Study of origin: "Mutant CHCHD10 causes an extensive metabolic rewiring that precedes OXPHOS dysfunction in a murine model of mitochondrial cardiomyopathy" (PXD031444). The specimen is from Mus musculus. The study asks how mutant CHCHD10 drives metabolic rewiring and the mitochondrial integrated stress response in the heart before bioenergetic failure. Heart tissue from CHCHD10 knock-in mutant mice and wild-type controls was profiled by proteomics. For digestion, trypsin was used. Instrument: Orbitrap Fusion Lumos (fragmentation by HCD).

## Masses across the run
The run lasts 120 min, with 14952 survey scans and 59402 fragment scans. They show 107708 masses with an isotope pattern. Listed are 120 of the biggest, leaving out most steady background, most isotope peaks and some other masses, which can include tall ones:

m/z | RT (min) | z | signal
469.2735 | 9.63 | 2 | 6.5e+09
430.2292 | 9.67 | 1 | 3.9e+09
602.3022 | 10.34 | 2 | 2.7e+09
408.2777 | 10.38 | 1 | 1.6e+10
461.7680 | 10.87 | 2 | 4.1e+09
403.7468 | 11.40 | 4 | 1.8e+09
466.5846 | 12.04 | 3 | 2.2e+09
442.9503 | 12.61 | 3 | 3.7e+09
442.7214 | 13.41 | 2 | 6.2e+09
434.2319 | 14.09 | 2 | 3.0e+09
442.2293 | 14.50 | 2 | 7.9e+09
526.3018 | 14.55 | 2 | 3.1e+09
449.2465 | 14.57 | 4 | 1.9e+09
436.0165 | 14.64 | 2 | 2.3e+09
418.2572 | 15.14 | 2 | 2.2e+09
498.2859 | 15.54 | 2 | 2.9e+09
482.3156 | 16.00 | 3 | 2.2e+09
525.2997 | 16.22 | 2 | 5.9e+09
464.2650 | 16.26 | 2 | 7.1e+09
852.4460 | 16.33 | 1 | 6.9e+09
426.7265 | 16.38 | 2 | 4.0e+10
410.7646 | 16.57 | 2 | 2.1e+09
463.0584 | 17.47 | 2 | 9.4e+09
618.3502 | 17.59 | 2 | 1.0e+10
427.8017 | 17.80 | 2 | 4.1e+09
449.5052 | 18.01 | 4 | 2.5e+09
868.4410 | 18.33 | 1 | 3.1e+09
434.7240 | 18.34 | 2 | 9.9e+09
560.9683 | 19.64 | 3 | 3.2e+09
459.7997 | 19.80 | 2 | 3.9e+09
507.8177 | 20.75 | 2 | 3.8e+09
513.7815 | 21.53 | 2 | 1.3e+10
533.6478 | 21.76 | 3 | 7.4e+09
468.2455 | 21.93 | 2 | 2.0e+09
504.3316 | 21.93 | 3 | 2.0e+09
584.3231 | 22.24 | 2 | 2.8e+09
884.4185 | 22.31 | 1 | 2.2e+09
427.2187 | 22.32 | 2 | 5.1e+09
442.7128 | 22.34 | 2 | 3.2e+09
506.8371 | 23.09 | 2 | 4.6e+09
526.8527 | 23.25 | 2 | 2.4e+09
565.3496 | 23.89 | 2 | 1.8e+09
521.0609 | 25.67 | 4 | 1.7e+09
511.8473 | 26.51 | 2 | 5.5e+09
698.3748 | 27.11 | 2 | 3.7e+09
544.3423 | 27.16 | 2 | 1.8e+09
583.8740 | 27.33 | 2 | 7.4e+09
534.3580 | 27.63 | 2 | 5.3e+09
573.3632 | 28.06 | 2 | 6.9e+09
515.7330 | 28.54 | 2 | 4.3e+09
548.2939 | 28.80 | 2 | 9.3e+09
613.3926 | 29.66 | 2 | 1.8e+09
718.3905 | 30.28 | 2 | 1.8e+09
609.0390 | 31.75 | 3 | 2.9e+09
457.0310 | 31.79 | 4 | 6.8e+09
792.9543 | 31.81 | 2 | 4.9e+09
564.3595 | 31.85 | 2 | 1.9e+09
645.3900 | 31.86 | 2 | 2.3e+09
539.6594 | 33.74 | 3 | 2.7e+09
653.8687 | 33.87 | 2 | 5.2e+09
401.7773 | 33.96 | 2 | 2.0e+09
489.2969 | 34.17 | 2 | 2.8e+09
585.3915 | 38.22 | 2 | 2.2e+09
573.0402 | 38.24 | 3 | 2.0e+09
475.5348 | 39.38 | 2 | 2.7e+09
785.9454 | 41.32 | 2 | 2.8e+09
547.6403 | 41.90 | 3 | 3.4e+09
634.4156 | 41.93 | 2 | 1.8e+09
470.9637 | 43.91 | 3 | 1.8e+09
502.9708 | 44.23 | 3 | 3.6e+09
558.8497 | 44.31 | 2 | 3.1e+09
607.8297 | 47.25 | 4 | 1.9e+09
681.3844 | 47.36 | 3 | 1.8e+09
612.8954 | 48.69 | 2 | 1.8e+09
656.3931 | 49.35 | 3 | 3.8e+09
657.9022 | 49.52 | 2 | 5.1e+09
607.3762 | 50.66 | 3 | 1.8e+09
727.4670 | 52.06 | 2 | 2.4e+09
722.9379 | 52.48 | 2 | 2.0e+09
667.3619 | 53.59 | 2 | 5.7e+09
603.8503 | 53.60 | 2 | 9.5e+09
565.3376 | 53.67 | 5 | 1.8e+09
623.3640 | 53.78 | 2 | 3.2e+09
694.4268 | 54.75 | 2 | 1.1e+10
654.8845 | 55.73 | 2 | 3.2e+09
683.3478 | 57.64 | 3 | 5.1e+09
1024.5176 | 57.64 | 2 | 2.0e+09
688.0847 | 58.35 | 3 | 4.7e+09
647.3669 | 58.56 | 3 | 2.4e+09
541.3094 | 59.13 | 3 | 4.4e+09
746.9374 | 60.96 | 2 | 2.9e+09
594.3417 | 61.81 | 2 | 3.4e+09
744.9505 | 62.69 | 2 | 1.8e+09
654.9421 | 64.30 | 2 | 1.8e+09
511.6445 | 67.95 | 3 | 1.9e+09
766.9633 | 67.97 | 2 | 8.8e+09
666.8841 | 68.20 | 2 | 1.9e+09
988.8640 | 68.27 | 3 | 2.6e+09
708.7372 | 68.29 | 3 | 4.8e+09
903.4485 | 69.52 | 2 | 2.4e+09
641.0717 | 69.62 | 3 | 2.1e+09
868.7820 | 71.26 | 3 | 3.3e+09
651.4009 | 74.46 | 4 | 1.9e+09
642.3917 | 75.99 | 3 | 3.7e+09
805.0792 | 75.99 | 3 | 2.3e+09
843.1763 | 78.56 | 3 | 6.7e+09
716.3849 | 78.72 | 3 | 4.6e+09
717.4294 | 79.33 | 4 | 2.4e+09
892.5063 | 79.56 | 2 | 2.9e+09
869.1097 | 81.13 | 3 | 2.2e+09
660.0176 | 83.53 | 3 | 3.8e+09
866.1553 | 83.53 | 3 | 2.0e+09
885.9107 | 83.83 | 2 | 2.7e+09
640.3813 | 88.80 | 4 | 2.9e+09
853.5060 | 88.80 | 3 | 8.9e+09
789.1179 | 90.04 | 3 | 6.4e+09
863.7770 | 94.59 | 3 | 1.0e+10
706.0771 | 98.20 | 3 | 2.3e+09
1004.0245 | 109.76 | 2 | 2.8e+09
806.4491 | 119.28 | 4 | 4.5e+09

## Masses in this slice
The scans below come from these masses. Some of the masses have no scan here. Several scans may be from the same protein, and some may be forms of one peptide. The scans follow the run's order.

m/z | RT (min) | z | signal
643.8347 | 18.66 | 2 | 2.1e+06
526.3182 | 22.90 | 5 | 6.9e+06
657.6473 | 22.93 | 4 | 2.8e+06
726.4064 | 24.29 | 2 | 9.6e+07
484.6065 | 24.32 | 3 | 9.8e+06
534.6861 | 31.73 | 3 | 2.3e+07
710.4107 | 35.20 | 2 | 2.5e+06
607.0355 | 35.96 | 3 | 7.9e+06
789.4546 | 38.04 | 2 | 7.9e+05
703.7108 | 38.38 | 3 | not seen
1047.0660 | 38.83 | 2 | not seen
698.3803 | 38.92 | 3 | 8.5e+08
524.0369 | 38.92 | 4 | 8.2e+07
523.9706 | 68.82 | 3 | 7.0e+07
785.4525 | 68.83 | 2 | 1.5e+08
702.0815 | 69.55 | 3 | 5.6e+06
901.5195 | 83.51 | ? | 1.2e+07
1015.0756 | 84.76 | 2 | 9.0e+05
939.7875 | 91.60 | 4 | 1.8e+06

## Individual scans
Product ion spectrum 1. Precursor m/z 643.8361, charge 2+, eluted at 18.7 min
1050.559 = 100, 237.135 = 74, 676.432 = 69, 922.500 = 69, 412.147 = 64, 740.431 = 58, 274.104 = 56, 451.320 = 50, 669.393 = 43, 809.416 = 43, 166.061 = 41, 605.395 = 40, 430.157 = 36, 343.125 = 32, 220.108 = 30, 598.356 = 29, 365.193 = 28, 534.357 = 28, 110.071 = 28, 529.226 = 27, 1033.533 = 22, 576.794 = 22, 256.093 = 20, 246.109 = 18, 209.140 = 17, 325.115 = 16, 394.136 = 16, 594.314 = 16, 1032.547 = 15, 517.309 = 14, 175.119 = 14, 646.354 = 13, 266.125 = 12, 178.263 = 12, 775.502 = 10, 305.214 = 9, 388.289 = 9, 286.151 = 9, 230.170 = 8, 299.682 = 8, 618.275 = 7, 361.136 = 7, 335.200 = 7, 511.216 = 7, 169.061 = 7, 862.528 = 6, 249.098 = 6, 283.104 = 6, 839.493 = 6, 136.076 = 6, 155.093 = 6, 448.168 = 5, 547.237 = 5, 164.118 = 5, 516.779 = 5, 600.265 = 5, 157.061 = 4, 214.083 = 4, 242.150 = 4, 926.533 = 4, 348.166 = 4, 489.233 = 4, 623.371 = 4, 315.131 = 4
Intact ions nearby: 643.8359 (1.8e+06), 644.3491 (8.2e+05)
Suggested sequence: (+42.01)-SGSSSVAAM(+15.99)K(+304.21)
Estimated probability: 0.99
Ions assigned: 169.061 b2-H2O | 242.150 internal VAA | 246.109 a3 | 256.093 b3-H2O | 274.104 b3 | 305.214 tag ion | 343.125 b4-H2O | 361.136 b4 | 430.157 b5-H2O | 448.168 b5 | 451.320 y1 | 529.226 b6-H2O | 534.357 y2-CH4SO | 547.237 b6 | 598.356 y2 | 600.265 b7-H2O | 605.395 y3-CH4SO | 618.275 b7 | 669.393 y3 | 676.432 y4-CH4SO | 740.431 y4 | 775.502 y5-CH4SO | 839.493 y5 | 862.528 y6-CH4SO | 926.533 y6

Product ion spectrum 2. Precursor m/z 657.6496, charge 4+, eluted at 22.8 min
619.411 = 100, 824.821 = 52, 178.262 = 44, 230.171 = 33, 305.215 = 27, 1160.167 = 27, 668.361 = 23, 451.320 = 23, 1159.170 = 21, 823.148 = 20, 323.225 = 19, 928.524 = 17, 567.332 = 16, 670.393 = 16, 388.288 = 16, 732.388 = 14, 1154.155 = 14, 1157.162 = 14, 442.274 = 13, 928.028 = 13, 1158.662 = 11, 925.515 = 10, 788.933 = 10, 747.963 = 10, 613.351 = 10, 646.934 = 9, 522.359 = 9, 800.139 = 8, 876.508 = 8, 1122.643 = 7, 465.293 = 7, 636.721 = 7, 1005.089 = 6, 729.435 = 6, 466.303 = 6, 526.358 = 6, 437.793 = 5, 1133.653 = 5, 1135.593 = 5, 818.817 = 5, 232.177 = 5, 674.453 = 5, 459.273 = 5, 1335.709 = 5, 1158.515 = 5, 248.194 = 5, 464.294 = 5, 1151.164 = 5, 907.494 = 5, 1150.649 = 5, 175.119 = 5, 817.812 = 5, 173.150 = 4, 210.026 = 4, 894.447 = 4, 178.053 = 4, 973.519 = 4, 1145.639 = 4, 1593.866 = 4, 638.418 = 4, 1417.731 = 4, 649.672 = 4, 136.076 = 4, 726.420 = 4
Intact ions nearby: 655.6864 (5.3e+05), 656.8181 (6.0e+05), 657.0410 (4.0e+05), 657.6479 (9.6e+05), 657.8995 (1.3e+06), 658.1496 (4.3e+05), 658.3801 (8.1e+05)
Suggested sequence: (+304.21)-HK(+304.21)GSDSDQLK(+304.21)PAK(+304.21)
Estimated probability: 0.99
Ions assigned: 305.215 tag ion | 437.793 b2 2+ | 442.274 b1 | 451.320 y1 | 466.303 b3 2+ | 522.359 y2 | 526.358 y4 2+ | 567.332 b5 2+ | 619.411 y3 | 638.418 y6-NH3 2+ | 646.934 y6 2+ | 668.361 b7 2+ | 670.393 b10 3+ | 674.453 internal QLK(+304.21) | 726.420 b12 3+ | 729.435 y12 3+ | 732.388 b8 2+ | 747.963 y8 2+ | 788.933 b9 2+ | 1005.089 b10 2+ | 1133.653 b5 | 1335.709 b7

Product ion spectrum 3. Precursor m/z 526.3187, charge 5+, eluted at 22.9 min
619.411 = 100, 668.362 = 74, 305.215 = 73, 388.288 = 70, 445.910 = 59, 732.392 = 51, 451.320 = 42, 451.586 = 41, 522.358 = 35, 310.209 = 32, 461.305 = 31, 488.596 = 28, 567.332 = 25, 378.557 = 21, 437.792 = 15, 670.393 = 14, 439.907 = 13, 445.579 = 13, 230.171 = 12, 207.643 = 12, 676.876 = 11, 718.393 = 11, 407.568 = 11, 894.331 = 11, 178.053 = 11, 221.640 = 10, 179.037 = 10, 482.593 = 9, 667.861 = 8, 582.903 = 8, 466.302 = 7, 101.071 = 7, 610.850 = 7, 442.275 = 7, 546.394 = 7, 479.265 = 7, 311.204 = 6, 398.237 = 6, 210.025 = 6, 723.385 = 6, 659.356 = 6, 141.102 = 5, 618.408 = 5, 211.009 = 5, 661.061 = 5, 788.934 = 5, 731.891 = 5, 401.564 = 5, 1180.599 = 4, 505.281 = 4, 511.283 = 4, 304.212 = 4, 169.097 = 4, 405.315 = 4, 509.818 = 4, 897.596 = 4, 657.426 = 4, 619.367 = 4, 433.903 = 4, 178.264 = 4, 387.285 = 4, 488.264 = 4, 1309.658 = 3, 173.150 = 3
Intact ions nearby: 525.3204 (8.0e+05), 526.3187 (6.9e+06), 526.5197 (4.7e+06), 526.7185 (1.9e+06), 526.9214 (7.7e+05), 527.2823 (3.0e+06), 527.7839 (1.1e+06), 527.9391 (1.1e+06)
Same neutral mass as scan 2, at another charge and at about the same time. Shared peaks include that scan's b5 2+, b7 2+, b8 2+, b9 2+, b10 3+, y1, y2 and y3.
Suggested sequence: (+304.21)-HK(+304.21)GSDSDQLK(+304.21)PAK(+304.21)
Estimated probability: 0.99
Ions assigned: 101.071 Imm-Q | 141.102 internal PA-CO | 169.097 internal PA | 221.640 b1 2+ | 305.215 tag ion | 310.209 y3 2+ | 311.204 b3 3+ | 378.557 b5 3+ | 407.568 b6 3+ | 437.792 b2 2+ | 442.275 b1 | 445.910 b7 3+ | 451.320 y1 | 466.302 b3 2+ | 488.596 b8 3+ | 509.818 b4 2+ | 522.358 y2 | 546.394 internal LK(+304.21) | 567.332 b5 2+ | 582.903 y5 2+ | 610.850 b6 2+ | 619.411 y3 | 659.356 b7-H2O 2+ | 668.362 b7 2+ | 670.393 b10 3+ | 723.385 b8-H2O 2+ | 732.392 b8 2+ | 788.934 b9 2+

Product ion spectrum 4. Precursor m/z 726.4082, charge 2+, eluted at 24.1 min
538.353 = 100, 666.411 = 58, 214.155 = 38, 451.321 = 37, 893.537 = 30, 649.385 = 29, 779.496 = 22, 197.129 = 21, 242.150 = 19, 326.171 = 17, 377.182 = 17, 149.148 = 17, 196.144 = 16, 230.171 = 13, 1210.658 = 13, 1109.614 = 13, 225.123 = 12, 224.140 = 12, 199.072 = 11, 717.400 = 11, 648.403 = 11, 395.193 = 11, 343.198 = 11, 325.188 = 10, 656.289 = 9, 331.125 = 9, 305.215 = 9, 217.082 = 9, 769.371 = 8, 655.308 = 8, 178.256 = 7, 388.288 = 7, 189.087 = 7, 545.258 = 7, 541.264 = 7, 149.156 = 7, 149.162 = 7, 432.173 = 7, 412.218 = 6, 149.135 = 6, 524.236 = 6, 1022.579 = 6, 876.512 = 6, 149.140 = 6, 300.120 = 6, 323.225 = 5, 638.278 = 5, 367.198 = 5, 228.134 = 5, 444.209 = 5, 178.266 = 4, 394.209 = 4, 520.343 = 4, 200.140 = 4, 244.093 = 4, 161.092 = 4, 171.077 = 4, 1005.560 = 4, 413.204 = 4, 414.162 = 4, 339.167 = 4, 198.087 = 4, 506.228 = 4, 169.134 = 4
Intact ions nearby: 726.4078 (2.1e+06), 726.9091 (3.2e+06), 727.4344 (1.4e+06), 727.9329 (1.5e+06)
Suggested sequence: QLTSENLQSK(+304.21)
Estimated probability: 0.99
Ions assigned: 161.092 internal TS-CO | 171.077 internal TS-H2O | 189.087 internal TS | 199.072 internal SE-H2O | 200.140 internal NL-CO | 214.155 a2 | 217.082 internal SE | 224.140 b2-H2O | 225.123 b2-NH3 | 228.134 internal NL | 242.150 b2 | 244.093 internal EN | 305.215 tag ion | 325.188 b3-H2O | 326.171 b3-NH3 | 331.125 internal SEN | 343.198 b3 | 412.218 b4-H2O | 413.204 b4-NH3 | 432.173 internal TSEN | 444.209 internal SENL | 451.321 y1 | 520.343 y2-H2O | 538.353 y2 | 541.264 b5-H2O | 648.403 y3-H2O | 649.385 y3-NH3 | 655.308 b6-H2O | 656.289 b6-NH3 | 666.411 y3 | 717.400 p-H2O 2+ | 769.371 b7-NH3 | 779.496 y4 | 876.512 y5-NH3 | 893.537 y5 | 1005.560 y6-NH3 | 1022.579 y6 | 1109.614 y7 | 1210.658 y8

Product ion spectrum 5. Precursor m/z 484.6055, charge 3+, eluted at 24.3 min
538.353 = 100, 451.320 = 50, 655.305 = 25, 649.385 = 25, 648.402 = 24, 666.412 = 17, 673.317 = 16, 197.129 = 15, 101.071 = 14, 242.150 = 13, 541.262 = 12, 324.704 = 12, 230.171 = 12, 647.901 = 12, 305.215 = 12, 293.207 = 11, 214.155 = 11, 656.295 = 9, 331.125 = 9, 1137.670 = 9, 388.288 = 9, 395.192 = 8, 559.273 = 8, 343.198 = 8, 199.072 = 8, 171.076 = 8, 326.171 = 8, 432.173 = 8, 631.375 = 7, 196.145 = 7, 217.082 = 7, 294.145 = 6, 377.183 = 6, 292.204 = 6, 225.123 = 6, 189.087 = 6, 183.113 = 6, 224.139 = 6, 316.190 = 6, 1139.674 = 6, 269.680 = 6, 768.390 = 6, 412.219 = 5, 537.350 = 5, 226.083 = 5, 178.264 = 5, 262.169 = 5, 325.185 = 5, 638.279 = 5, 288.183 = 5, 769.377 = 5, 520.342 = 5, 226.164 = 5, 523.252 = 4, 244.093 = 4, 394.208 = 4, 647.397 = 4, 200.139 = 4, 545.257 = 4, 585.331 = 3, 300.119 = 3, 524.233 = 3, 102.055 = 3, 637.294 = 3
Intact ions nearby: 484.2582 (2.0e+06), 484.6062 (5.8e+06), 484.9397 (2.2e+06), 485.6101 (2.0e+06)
Same neutral mass as scan 4, at another charge and at about the same time. Shared peaks include scan 4's b2, b3, y1, y2 and y3.
Suggested sequence: QLTSENLQSK(+304.21)
Estimated probability: 0.99
Ions assigned: 101.071 a1 | 102.055 Imm-E | 171.076 internal TS-H2O | 189.087 internal TS | 199.072 internal SE-H2O | 214.155 a2 | 217.082 internal SE | 224.139 b2-H2O | 225.123 b2-NH3 | 226.083 internal EN-H2O | 226.164 y1 2+ | 242.150 b2 | 244.093 internal EN | 269.680 y2 2+ | 305.215 tag ion | 324.704 y3-H2O 2+ | 325.185 b3-H2O | 326.171 b3-NH3 | 331.125 internal SEN | 343.198 b3 | 412.219 b4-H2O | 432.173 internal TSEN | 451.320 y1 | 520.342 y2-H2O | 538.353 y2 | 541.262 b5-H2O | 559.273 b5 | 648.402 y3-H2O | 649.385 y3-NH3 | 655.305 b6-H2O | 656.295 b6-NH3 | 666.412 y3 | 673.317 b6 | 768.390 b7-H2O | 769.377 b7-NH3

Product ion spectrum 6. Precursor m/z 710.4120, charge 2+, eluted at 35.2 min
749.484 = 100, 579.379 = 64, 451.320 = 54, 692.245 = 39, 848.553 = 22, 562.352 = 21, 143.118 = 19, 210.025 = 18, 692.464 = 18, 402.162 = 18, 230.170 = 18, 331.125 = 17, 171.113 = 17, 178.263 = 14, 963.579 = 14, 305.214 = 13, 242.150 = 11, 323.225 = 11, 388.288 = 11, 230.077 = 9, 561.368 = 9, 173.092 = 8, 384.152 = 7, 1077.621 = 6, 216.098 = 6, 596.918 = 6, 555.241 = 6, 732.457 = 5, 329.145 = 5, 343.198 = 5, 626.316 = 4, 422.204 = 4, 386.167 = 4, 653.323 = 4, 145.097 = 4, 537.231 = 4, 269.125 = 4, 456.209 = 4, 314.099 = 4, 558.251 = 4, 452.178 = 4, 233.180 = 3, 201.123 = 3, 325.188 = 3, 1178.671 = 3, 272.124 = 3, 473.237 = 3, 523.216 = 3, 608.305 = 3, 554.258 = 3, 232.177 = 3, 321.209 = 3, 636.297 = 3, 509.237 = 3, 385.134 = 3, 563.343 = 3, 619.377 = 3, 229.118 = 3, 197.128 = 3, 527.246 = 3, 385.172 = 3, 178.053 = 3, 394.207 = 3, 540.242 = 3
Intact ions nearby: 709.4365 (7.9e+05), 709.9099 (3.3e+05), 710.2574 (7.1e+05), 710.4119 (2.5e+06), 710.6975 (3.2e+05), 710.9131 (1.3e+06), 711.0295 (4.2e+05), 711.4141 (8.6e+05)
Suggested sequence: GIATNDVGIQK(+304.21)
Estimated probability: 0.99
Ions assigned: 143.118 a2 | 145.097 internal AT-CO | 171.113 b2 | 173.092 internal AT | 216.098 internal TN | 230.077 internal ND | 242.150 b3 | 272.124 internal DVG | 305.214 tag ion | 325.188 b4-H2O | 329.145 internal NDV | 331.125 internal TND | 343.198 b4 | 386.167 internal NDVG | 402.162 internal ATND | 451.320 y1 | 554.258 b6-H2O | 555.241 b6-NH3 | 561.368 y2-H2O | 562.352 y2-NH3 | 579.379 y2 | 653.323 b7-H2O | 692.464 y3 | 732.457 y4-NH3 | 749.484 y4 | 848.553 y5 | 963.579 y6 | 1077.621 y7 | 1178.671 y8

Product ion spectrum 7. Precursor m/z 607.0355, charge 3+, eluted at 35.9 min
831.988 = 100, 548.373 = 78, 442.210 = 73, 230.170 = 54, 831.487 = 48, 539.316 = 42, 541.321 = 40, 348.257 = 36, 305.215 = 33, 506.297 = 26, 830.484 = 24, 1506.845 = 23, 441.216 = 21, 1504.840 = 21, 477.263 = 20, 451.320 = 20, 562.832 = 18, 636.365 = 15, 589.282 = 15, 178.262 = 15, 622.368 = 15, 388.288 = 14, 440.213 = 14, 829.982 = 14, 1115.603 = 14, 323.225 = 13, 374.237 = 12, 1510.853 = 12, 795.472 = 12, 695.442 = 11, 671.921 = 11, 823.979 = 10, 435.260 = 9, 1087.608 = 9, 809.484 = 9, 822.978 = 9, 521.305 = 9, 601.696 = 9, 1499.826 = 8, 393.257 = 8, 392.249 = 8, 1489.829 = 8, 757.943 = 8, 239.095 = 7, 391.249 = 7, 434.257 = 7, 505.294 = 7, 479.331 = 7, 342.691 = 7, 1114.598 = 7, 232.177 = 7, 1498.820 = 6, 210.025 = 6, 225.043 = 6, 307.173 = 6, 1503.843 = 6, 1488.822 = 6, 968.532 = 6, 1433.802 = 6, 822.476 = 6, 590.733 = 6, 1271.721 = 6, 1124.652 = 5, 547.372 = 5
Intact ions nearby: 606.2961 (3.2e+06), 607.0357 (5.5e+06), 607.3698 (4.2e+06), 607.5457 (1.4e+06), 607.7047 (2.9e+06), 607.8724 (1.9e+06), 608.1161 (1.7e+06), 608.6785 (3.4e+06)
Suggested sequence: (+304.21)-GDK(+304.21)TNFPK(+304.21)
Estimated probability: 0.99
Ions assigned: 305.215 tag ion | 451.320 y1 | 477.263 b2 | 548.373 y2 | 562.832 b5 2+ | 636.365 b6 2+ | 671.921 y6 2+ | 695.442 y3 | 809.484 y4 | 1124.652 b5 | 1271.721 b6

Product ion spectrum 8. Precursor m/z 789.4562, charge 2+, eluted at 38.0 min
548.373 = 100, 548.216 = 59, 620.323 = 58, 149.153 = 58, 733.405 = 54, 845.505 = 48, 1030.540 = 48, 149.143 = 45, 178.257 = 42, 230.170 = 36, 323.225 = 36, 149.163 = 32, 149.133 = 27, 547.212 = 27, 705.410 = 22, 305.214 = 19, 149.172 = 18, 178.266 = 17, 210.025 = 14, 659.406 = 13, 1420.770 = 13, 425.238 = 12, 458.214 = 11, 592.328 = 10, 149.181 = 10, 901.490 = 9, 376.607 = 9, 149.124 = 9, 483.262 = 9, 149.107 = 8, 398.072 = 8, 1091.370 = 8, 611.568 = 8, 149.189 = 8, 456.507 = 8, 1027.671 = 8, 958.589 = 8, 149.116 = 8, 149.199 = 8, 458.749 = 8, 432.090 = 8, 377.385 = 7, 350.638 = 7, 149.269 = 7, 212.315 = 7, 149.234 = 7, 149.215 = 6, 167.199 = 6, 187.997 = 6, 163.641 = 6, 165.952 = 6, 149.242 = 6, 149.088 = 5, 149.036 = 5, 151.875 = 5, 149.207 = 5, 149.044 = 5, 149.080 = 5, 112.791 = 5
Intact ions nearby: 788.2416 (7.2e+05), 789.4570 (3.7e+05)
Suggested sequence: (+304.21)-GEELPAEPK(+304.21)
Estimated probability: 0.98
Ions assigned: 305.214 tag ion | 548.373 y2 | 592.328 a3 | 620.323 b3 | 659.406 y3-H2O | 705.410 a4 | 733.405 b4 | 845.505 y5 | 901.490 b6 | 958.589 y6 | 1030.540 b7

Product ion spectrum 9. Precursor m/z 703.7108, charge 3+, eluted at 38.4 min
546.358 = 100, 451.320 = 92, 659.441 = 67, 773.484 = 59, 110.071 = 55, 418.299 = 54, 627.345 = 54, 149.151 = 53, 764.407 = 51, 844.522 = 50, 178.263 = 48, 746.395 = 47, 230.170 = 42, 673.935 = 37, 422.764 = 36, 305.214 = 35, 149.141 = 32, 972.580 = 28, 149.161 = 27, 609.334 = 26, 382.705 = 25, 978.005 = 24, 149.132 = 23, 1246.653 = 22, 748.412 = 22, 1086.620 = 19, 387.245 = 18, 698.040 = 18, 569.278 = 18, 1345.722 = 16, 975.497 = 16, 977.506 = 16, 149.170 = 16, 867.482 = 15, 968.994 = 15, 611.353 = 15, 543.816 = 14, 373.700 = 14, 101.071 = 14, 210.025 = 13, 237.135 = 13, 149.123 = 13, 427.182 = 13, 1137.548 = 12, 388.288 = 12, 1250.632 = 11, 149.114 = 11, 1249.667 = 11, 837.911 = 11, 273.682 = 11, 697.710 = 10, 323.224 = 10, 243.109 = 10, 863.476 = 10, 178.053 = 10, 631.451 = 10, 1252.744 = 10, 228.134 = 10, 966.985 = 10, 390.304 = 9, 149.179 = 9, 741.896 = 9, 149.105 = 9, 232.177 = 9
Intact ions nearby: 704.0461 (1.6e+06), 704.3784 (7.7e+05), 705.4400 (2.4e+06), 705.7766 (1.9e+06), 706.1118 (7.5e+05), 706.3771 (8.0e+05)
Suggested sequence: (+304.21)-LQINAQNC(+57.02)VH(+15.99)C(+57.02)K(+304.21)
Estimated probability: 0.90
Ions assigned: 101.071 Imm-Q | 110.071 Imm-H | 228.134 internal IN | 243.109 internal QN | 305.214 tag ion | 382.705 y3 2+ | 390.304 a1 | 418.299 b1 | 451.320 y1 | 546.358 b2 | 569.278 y6 2+ | 611.353 y2 | 631.451 a3 | 659.441 b3 | 697.710 p-H2O 3+ | 698.040 p-NH3 3+ | 746.395 y3-H2O | 764.407 y3 | 773.484 b4 | 837.911 y11-NH3 2+ | 844.522 b5 | 863.476 y4 | 972.580 b6 | 1086.620 b7 | 1137.548 y6 | 1246.653 b8 | 1345.722 b9

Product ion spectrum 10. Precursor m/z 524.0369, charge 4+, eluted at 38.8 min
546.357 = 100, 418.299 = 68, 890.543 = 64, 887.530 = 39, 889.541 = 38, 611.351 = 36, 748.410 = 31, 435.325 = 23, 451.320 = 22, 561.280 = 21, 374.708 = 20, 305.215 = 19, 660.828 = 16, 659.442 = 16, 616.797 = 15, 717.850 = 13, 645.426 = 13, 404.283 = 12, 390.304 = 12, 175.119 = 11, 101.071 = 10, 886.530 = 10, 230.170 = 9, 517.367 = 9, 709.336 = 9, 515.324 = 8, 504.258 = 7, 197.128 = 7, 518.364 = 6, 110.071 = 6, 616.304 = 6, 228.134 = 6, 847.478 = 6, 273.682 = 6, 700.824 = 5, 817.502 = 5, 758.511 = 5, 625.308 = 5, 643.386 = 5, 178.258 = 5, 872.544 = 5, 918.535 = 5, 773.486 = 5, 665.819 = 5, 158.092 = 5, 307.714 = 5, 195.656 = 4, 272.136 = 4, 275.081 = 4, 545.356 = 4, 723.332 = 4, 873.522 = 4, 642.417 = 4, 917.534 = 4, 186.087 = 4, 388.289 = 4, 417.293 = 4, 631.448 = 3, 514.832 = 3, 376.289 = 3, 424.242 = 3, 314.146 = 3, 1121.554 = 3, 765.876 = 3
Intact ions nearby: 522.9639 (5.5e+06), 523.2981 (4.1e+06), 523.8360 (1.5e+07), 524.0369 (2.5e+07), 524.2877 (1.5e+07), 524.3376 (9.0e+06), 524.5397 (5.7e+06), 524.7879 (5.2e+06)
Compared with scan 9, the neutral mass is about 15.99 Da lighter. Recurring here: scan 9's b1, b2, b3, b4, y1 and y2. Shifted by that mass, divided by the ion's charge: that scan's y3 to 748.410, y3 2+ to 374.708, y4 to 847.478, y6 to 1121.554, y6 2+ to 561.280.
Suggested sequence: (+304.21)-LQINAQNC(+57.02)VHC(+57.02)K(+304.21)
Estimated probability: 0.99
Ions assigned: 101.071 Imm-Q | 110.071 Imm-H | 158.092 internal NA-CO | 186.087 internal NA | 228.134 internal IN | 275.081 internal NC(+57.02) | 305.215 tag ion | 314.146 internal NAQ | 374.708 y3 2+ | 390.304 a1 | 418.299 b1 | 424.242 y4 2+ | 451.320 y1 | 504.258 y5 2+ | 518.364 a2 | 546.357 b2 | 561.280 y6 2+ | 611.351 y2 | 616.797 y7-NH3 2+ | 625.308 y7 2+ | 631.448 a3 | 642.417 b3-NH3 | 659.442 b3 | 660.828 y8 2+ | 709.336 y9-NH3 2+ | 717.850 y9 2+ | 748.410 y3 | 765.876 y10-NH3 2+ | 773.486 b4 | 847.478 y4 | 1121.554 y6

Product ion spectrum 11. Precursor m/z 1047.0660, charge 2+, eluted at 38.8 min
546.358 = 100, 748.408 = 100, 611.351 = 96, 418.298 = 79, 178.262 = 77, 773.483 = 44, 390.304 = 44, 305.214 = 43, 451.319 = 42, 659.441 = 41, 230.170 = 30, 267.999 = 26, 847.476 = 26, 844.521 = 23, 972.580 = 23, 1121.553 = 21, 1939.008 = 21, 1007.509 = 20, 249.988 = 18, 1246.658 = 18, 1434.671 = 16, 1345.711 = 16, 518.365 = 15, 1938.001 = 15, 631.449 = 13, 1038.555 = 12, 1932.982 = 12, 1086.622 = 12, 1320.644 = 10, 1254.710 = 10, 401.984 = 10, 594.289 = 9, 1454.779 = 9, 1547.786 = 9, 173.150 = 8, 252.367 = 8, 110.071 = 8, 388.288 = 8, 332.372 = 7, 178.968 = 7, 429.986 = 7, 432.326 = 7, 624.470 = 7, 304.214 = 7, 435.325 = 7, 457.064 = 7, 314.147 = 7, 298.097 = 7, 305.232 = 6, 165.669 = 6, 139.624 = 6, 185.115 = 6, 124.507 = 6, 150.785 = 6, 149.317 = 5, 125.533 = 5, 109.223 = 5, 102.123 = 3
The same neutral mass as scan 10, at another charge and at about the same time. The peaks in common include scan 10's b2, b3, b4, y1, y2, y3, y4 and y6.
Suggested sequence: (+304.21)-LQINAQNC(+57.02)VHC(+57.02)K(+304.21)
Estimated probability: 0.99
Ions assigned: 110.071 Imm-H | 298.097 internal HC(+57.02) | 305.214 tag ion | 314.147 internal NAQ | 390.304 a1 | 418.298 b1 | 451.319 y1 | 518.365 a2 | 546.358 b2 | 611.351 y2 | 631.449 a3 | 659.441 b3 | 748.408 y3 | 773.483 b4 | 844.521 b5 | 847.476 y4 | 972.580 b6 | 1007.509 y5 | 1038.555 p-NH3 2+ | 1086.622 b7 | 1121.553 y6 | 1246.658 b8 | 1320.644 y8 | 1345.711 b9 | 1547.786 y10

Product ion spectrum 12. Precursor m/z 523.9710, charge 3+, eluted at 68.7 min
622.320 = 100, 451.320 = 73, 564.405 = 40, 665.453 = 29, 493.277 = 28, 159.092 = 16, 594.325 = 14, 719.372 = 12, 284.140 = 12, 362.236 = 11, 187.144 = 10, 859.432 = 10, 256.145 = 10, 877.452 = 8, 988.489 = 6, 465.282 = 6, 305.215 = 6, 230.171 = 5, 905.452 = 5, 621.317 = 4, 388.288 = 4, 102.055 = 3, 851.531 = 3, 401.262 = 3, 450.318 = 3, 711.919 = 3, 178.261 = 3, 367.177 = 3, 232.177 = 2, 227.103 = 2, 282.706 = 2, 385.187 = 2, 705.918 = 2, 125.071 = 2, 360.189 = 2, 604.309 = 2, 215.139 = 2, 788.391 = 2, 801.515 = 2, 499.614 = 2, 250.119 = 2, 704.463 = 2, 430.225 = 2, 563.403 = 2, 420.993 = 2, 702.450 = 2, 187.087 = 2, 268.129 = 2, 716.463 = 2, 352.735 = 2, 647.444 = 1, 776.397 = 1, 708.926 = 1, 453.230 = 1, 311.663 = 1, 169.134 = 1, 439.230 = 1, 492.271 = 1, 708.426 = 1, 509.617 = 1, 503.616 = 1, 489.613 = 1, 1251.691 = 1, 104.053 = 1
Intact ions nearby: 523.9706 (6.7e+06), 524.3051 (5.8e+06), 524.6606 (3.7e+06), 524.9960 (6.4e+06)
Suggested sequence: (+304.21)-GMEPWTLK(+304.21)
Estimated probability: 0.99
Ions assigned: 102.055 Imm-E | 104.053 Imm-M | 159.092 Imm-W | 187.144 internal TL-CO | 215.139 internal TL | 227.103 internal EP | 256.145 internal PW-CO | 282.706 y2 2+ | 284.140 internal PW | 305.215 tag ion | 362.236 b1 | 367.177 internal PWT-H2O | 385.187 internal PWT | 451.320 y1 | 465.282 a2 | 493.277 b2 | 564.405 y2 | 594.325 a3 | 604.309 b3-H2O | 622.320 b3 | 647.444 y3-H2O | 665.453 y3 | 719.372 b4 | 851.531 y4 | 877.452 a5 | 905.452 b5 | 988.489 b6-H2O

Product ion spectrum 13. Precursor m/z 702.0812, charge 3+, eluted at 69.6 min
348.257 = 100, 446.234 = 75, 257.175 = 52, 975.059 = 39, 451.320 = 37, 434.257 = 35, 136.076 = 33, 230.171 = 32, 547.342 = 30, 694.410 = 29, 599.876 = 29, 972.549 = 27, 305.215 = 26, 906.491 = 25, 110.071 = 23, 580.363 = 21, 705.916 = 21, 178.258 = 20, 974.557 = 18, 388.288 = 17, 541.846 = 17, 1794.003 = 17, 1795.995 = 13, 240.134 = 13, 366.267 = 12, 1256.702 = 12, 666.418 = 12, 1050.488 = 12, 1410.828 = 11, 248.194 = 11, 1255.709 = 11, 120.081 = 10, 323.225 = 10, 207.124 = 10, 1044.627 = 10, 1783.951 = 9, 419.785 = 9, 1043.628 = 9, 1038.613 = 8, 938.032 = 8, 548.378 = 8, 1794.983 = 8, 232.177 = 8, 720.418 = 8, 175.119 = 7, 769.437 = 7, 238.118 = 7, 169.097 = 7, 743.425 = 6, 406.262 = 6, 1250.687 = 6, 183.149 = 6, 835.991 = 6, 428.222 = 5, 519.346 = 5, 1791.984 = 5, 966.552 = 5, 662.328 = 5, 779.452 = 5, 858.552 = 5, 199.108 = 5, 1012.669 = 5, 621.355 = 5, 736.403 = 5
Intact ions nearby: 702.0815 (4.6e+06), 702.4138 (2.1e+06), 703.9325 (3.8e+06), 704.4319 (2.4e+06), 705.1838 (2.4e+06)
Suggested sequence: (+304.21)-ELFPDWK(+304.21)EK(+304.21)
Estimated probability: 0.99
Ions assigned: 120.081 Imm-F | 305.215 tag ion | 406.262 a1 | 434.257 b1 | 451.320 y1 | 519.346 a2 | 547.342 b2 | 580.363 y2 | 599.876 y4 2+ | 666.418 a3 | 694.410 b3 | 705.916 y6 2+ | 779.452 y7 2+ | 835.991 y8 2+ | 906.491 b5 | 1012.669 y3 | 1410.828 y6

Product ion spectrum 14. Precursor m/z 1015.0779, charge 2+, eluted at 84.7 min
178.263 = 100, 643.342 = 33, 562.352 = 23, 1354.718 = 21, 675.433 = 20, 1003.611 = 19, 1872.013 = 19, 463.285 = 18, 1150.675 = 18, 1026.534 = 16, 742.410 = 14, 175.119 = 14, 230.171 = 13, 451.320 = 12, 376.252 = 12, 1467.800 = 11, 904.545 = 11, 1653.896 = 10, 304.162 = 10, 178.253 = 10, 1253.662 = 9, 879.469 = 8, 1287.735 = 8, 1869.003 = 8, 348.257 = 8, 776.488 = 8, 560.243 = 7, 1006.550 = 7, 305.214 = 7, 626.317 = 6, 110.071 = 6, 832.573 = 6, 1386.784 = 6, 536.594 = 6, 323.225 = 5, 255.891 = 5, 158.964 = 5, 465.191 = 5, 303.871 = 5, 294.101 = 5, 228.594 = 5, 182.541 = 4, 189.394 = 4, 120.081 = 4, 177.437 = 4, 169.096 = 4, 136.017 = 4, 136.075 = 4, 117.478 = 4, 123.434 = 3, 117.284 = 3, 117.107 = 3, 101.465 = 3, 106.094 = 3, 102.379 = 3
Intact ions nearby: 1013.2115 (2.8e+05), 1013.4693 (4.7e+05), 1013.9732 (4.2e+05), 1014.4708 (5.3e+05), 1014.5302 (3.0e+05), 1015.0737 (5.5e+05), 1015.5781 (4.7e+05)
Suggested sequence: (+304.21)-ASVITQVFHVPLEER
Estimated probability: 0.99
Ions assigned: 110.071 Imm-H | 120.081 Imm-F | 175.119 y1 | 304.162 y2 | 305.214 tag ion | 348.257 a1 | 376.252 b1 | 463.285 b2 | 562.352 b3 | 626.317 y5-NH3 | 643.342 y5 | 675.433 b4 | 742.410 y6 | 776.488 b5 | 879.469 y7 | 904.545 b6 | 1003.611 b7 | 1006.550 p-NH3 2+ | 1026.534 y8 | 1150.675 b8 | 1253.662 y10 | 1287.735 b9 | 1354.718 y11 | 1467.800 y12 | 1653.896 y14

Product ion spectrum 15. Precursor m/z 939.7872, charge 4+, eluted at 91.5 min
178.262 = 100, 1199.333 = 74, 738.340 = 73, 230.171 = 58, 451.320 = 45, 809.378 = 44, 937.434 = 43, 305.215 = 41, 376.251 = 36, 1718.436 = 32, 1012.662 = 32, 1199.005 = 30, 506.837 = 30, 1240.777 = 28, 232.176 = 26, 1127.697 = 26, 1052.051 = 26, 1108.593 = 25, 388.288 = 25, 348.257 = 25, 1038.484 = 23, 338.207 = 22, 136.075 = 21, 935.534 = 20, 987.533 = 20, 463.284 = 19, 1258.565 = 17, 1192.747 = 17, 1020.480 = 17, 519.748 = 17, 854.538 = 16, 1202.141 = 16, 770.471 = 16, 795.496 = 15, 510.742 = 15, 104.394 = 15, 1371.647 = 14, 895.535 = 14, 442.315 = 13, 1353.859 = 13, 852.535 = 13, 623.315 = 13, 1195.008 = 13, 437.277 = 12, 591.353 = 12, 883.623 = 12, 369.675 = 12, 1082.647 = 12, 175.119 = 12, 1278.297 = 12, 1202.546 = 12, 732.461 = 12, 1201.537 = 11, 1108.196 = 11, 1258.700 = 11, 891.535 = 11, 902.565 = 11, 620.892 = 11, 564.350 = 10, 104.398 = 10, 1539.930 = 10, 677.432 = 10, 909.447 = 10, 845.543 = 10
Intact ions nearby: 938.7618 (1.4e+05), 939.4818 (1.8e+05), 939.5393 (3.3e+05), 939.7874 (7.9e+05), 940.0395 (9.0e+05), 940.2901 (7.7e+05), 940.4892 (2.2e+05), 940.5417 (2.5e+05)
Suggested sequence: (+304.21)-ASC(+57.02)DAQTYGIGLK(+304.21)ELWIIDEK(+304.21)K(+304.21) via the M+1 peak
Estimated probability: 0.99
Ions assigned: 136.075 Imm-Y | 305.215 tag ion | 348.257 a1 | 376.251 b1 | 442.315 y2 2+ | 451.320 y1 | 463.284 b2 | 506.837 y3 2+ | 564.350 y4 2+ | 620.892 y5 2+ | 623.315 b3 | 677.432 y6 2+ | 732.461 internal GLK(+304.21)E | 738.340 b4 | 770.471 y7 2+ | 795.496 y12 3+ | 809.378 b5 | 883.623 y2 | 891.535 y9 2+ | 909.447 a6 | 937.434 b6 | 987.533 b13 2+ | 1012.662 y3 | 1020.480 b7-H2O | 1038.484 b7 | 1052.051 b14 2+ | 1108.593 b15 2+ | 1127.697 y4 | 1192.747 y12 2+ | 1201.537 b8 | 1202.546 b8 isotope | 1240.777 y5 | 1258.565 b9 | 1353.859 y6 | 1371.647 b10 | 1539.930 y7

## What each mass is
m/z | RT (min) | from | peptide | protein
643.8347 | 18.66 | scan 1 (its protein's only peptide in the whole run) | (+42.01)-SGSSSVAAM(+15.99)K(+304.21) | Gng5 (rests on one peptide)
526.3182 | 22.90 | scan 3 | (+304.21)-HK(+304.21)GSDSDQLK(+304.21)PAK(+304.21) | Etfdh
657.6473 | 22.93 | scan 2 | (+304.21)-HK(+304.21)GSDSDQLK(+304.21)PAK(+304.21) | Etfdh
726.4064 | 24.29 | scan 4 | QLTSENLQSK(+304.21) | Etfdh
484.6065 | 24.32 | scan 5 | QLTSENLQSK(+304.21) | Etfdh
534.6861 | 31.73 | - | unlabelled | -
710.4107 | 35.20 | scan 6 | GIATNDVGIQK(+304.21) | Etfdh
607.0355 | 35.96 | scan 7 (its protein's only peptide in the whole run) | (+304.21)-GDK(+304.21)TNFPK(+304.21) | Fkbp3 (rests on one peptide)
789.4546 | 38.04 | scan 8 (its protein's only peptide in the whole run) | (+304.21)-GEELPAEPK(+304.21) | Ptprc (rests on one peptide)
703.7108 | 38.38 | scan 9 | (+304.21)-LQINAQNC(+57.02)VH(+15.99)C(+57.02)K(+304.21) | Etfdh
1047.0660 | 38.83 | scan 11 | (+304.21)-LQINAQNC(+57.02)VHC(+57.02)K(+304.21) | Etfdh
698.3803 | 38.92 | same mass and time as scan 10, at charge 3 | (+304.21)-LQINAQNC(+57.02)VHC(+57.02)K(+304.21) | Etfdh
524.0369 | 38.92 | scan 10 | (+304.21)-LQINAQNC(+57.02)VHC(+57.02)K(+304.21) | Etfdh
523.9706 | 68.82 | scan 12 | (+304.21)-GMEPWTLK(+304.21) | Etfdh
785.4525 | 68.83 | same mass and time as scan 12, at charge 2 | (+304.21)-GMEPWTLK(+304.21) | Etfdh
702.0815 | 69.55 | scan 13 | (+304.21)-ELFPDWK(+304.21)EK(+304.21) | Etfdh
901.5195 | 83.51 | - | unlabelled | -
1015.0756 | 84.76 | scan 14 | (+304.21)-ASVITQVFHVPLEER | Hdlbp
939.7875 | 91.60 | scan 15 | (+304.21)-ASC(+57.02)DAQTYGIGLK(+304.21)ELWIIDEK(+304.21)K(+304.21) via the M+1 peak | Etfdh

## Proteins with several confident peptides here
- Scans 2, 3, 4, 5, 6, 9, 10, 11, 12, 13 and 15: 7 peptides of Electron transfer flavoprotein-ubiquinone oxidoreductase, mitochondrial (Etfdh, Q921G7). These scans cover residues 125-133, 212-222, 263-284, 416-425, 479-499 and 578-589 of its 616 residues.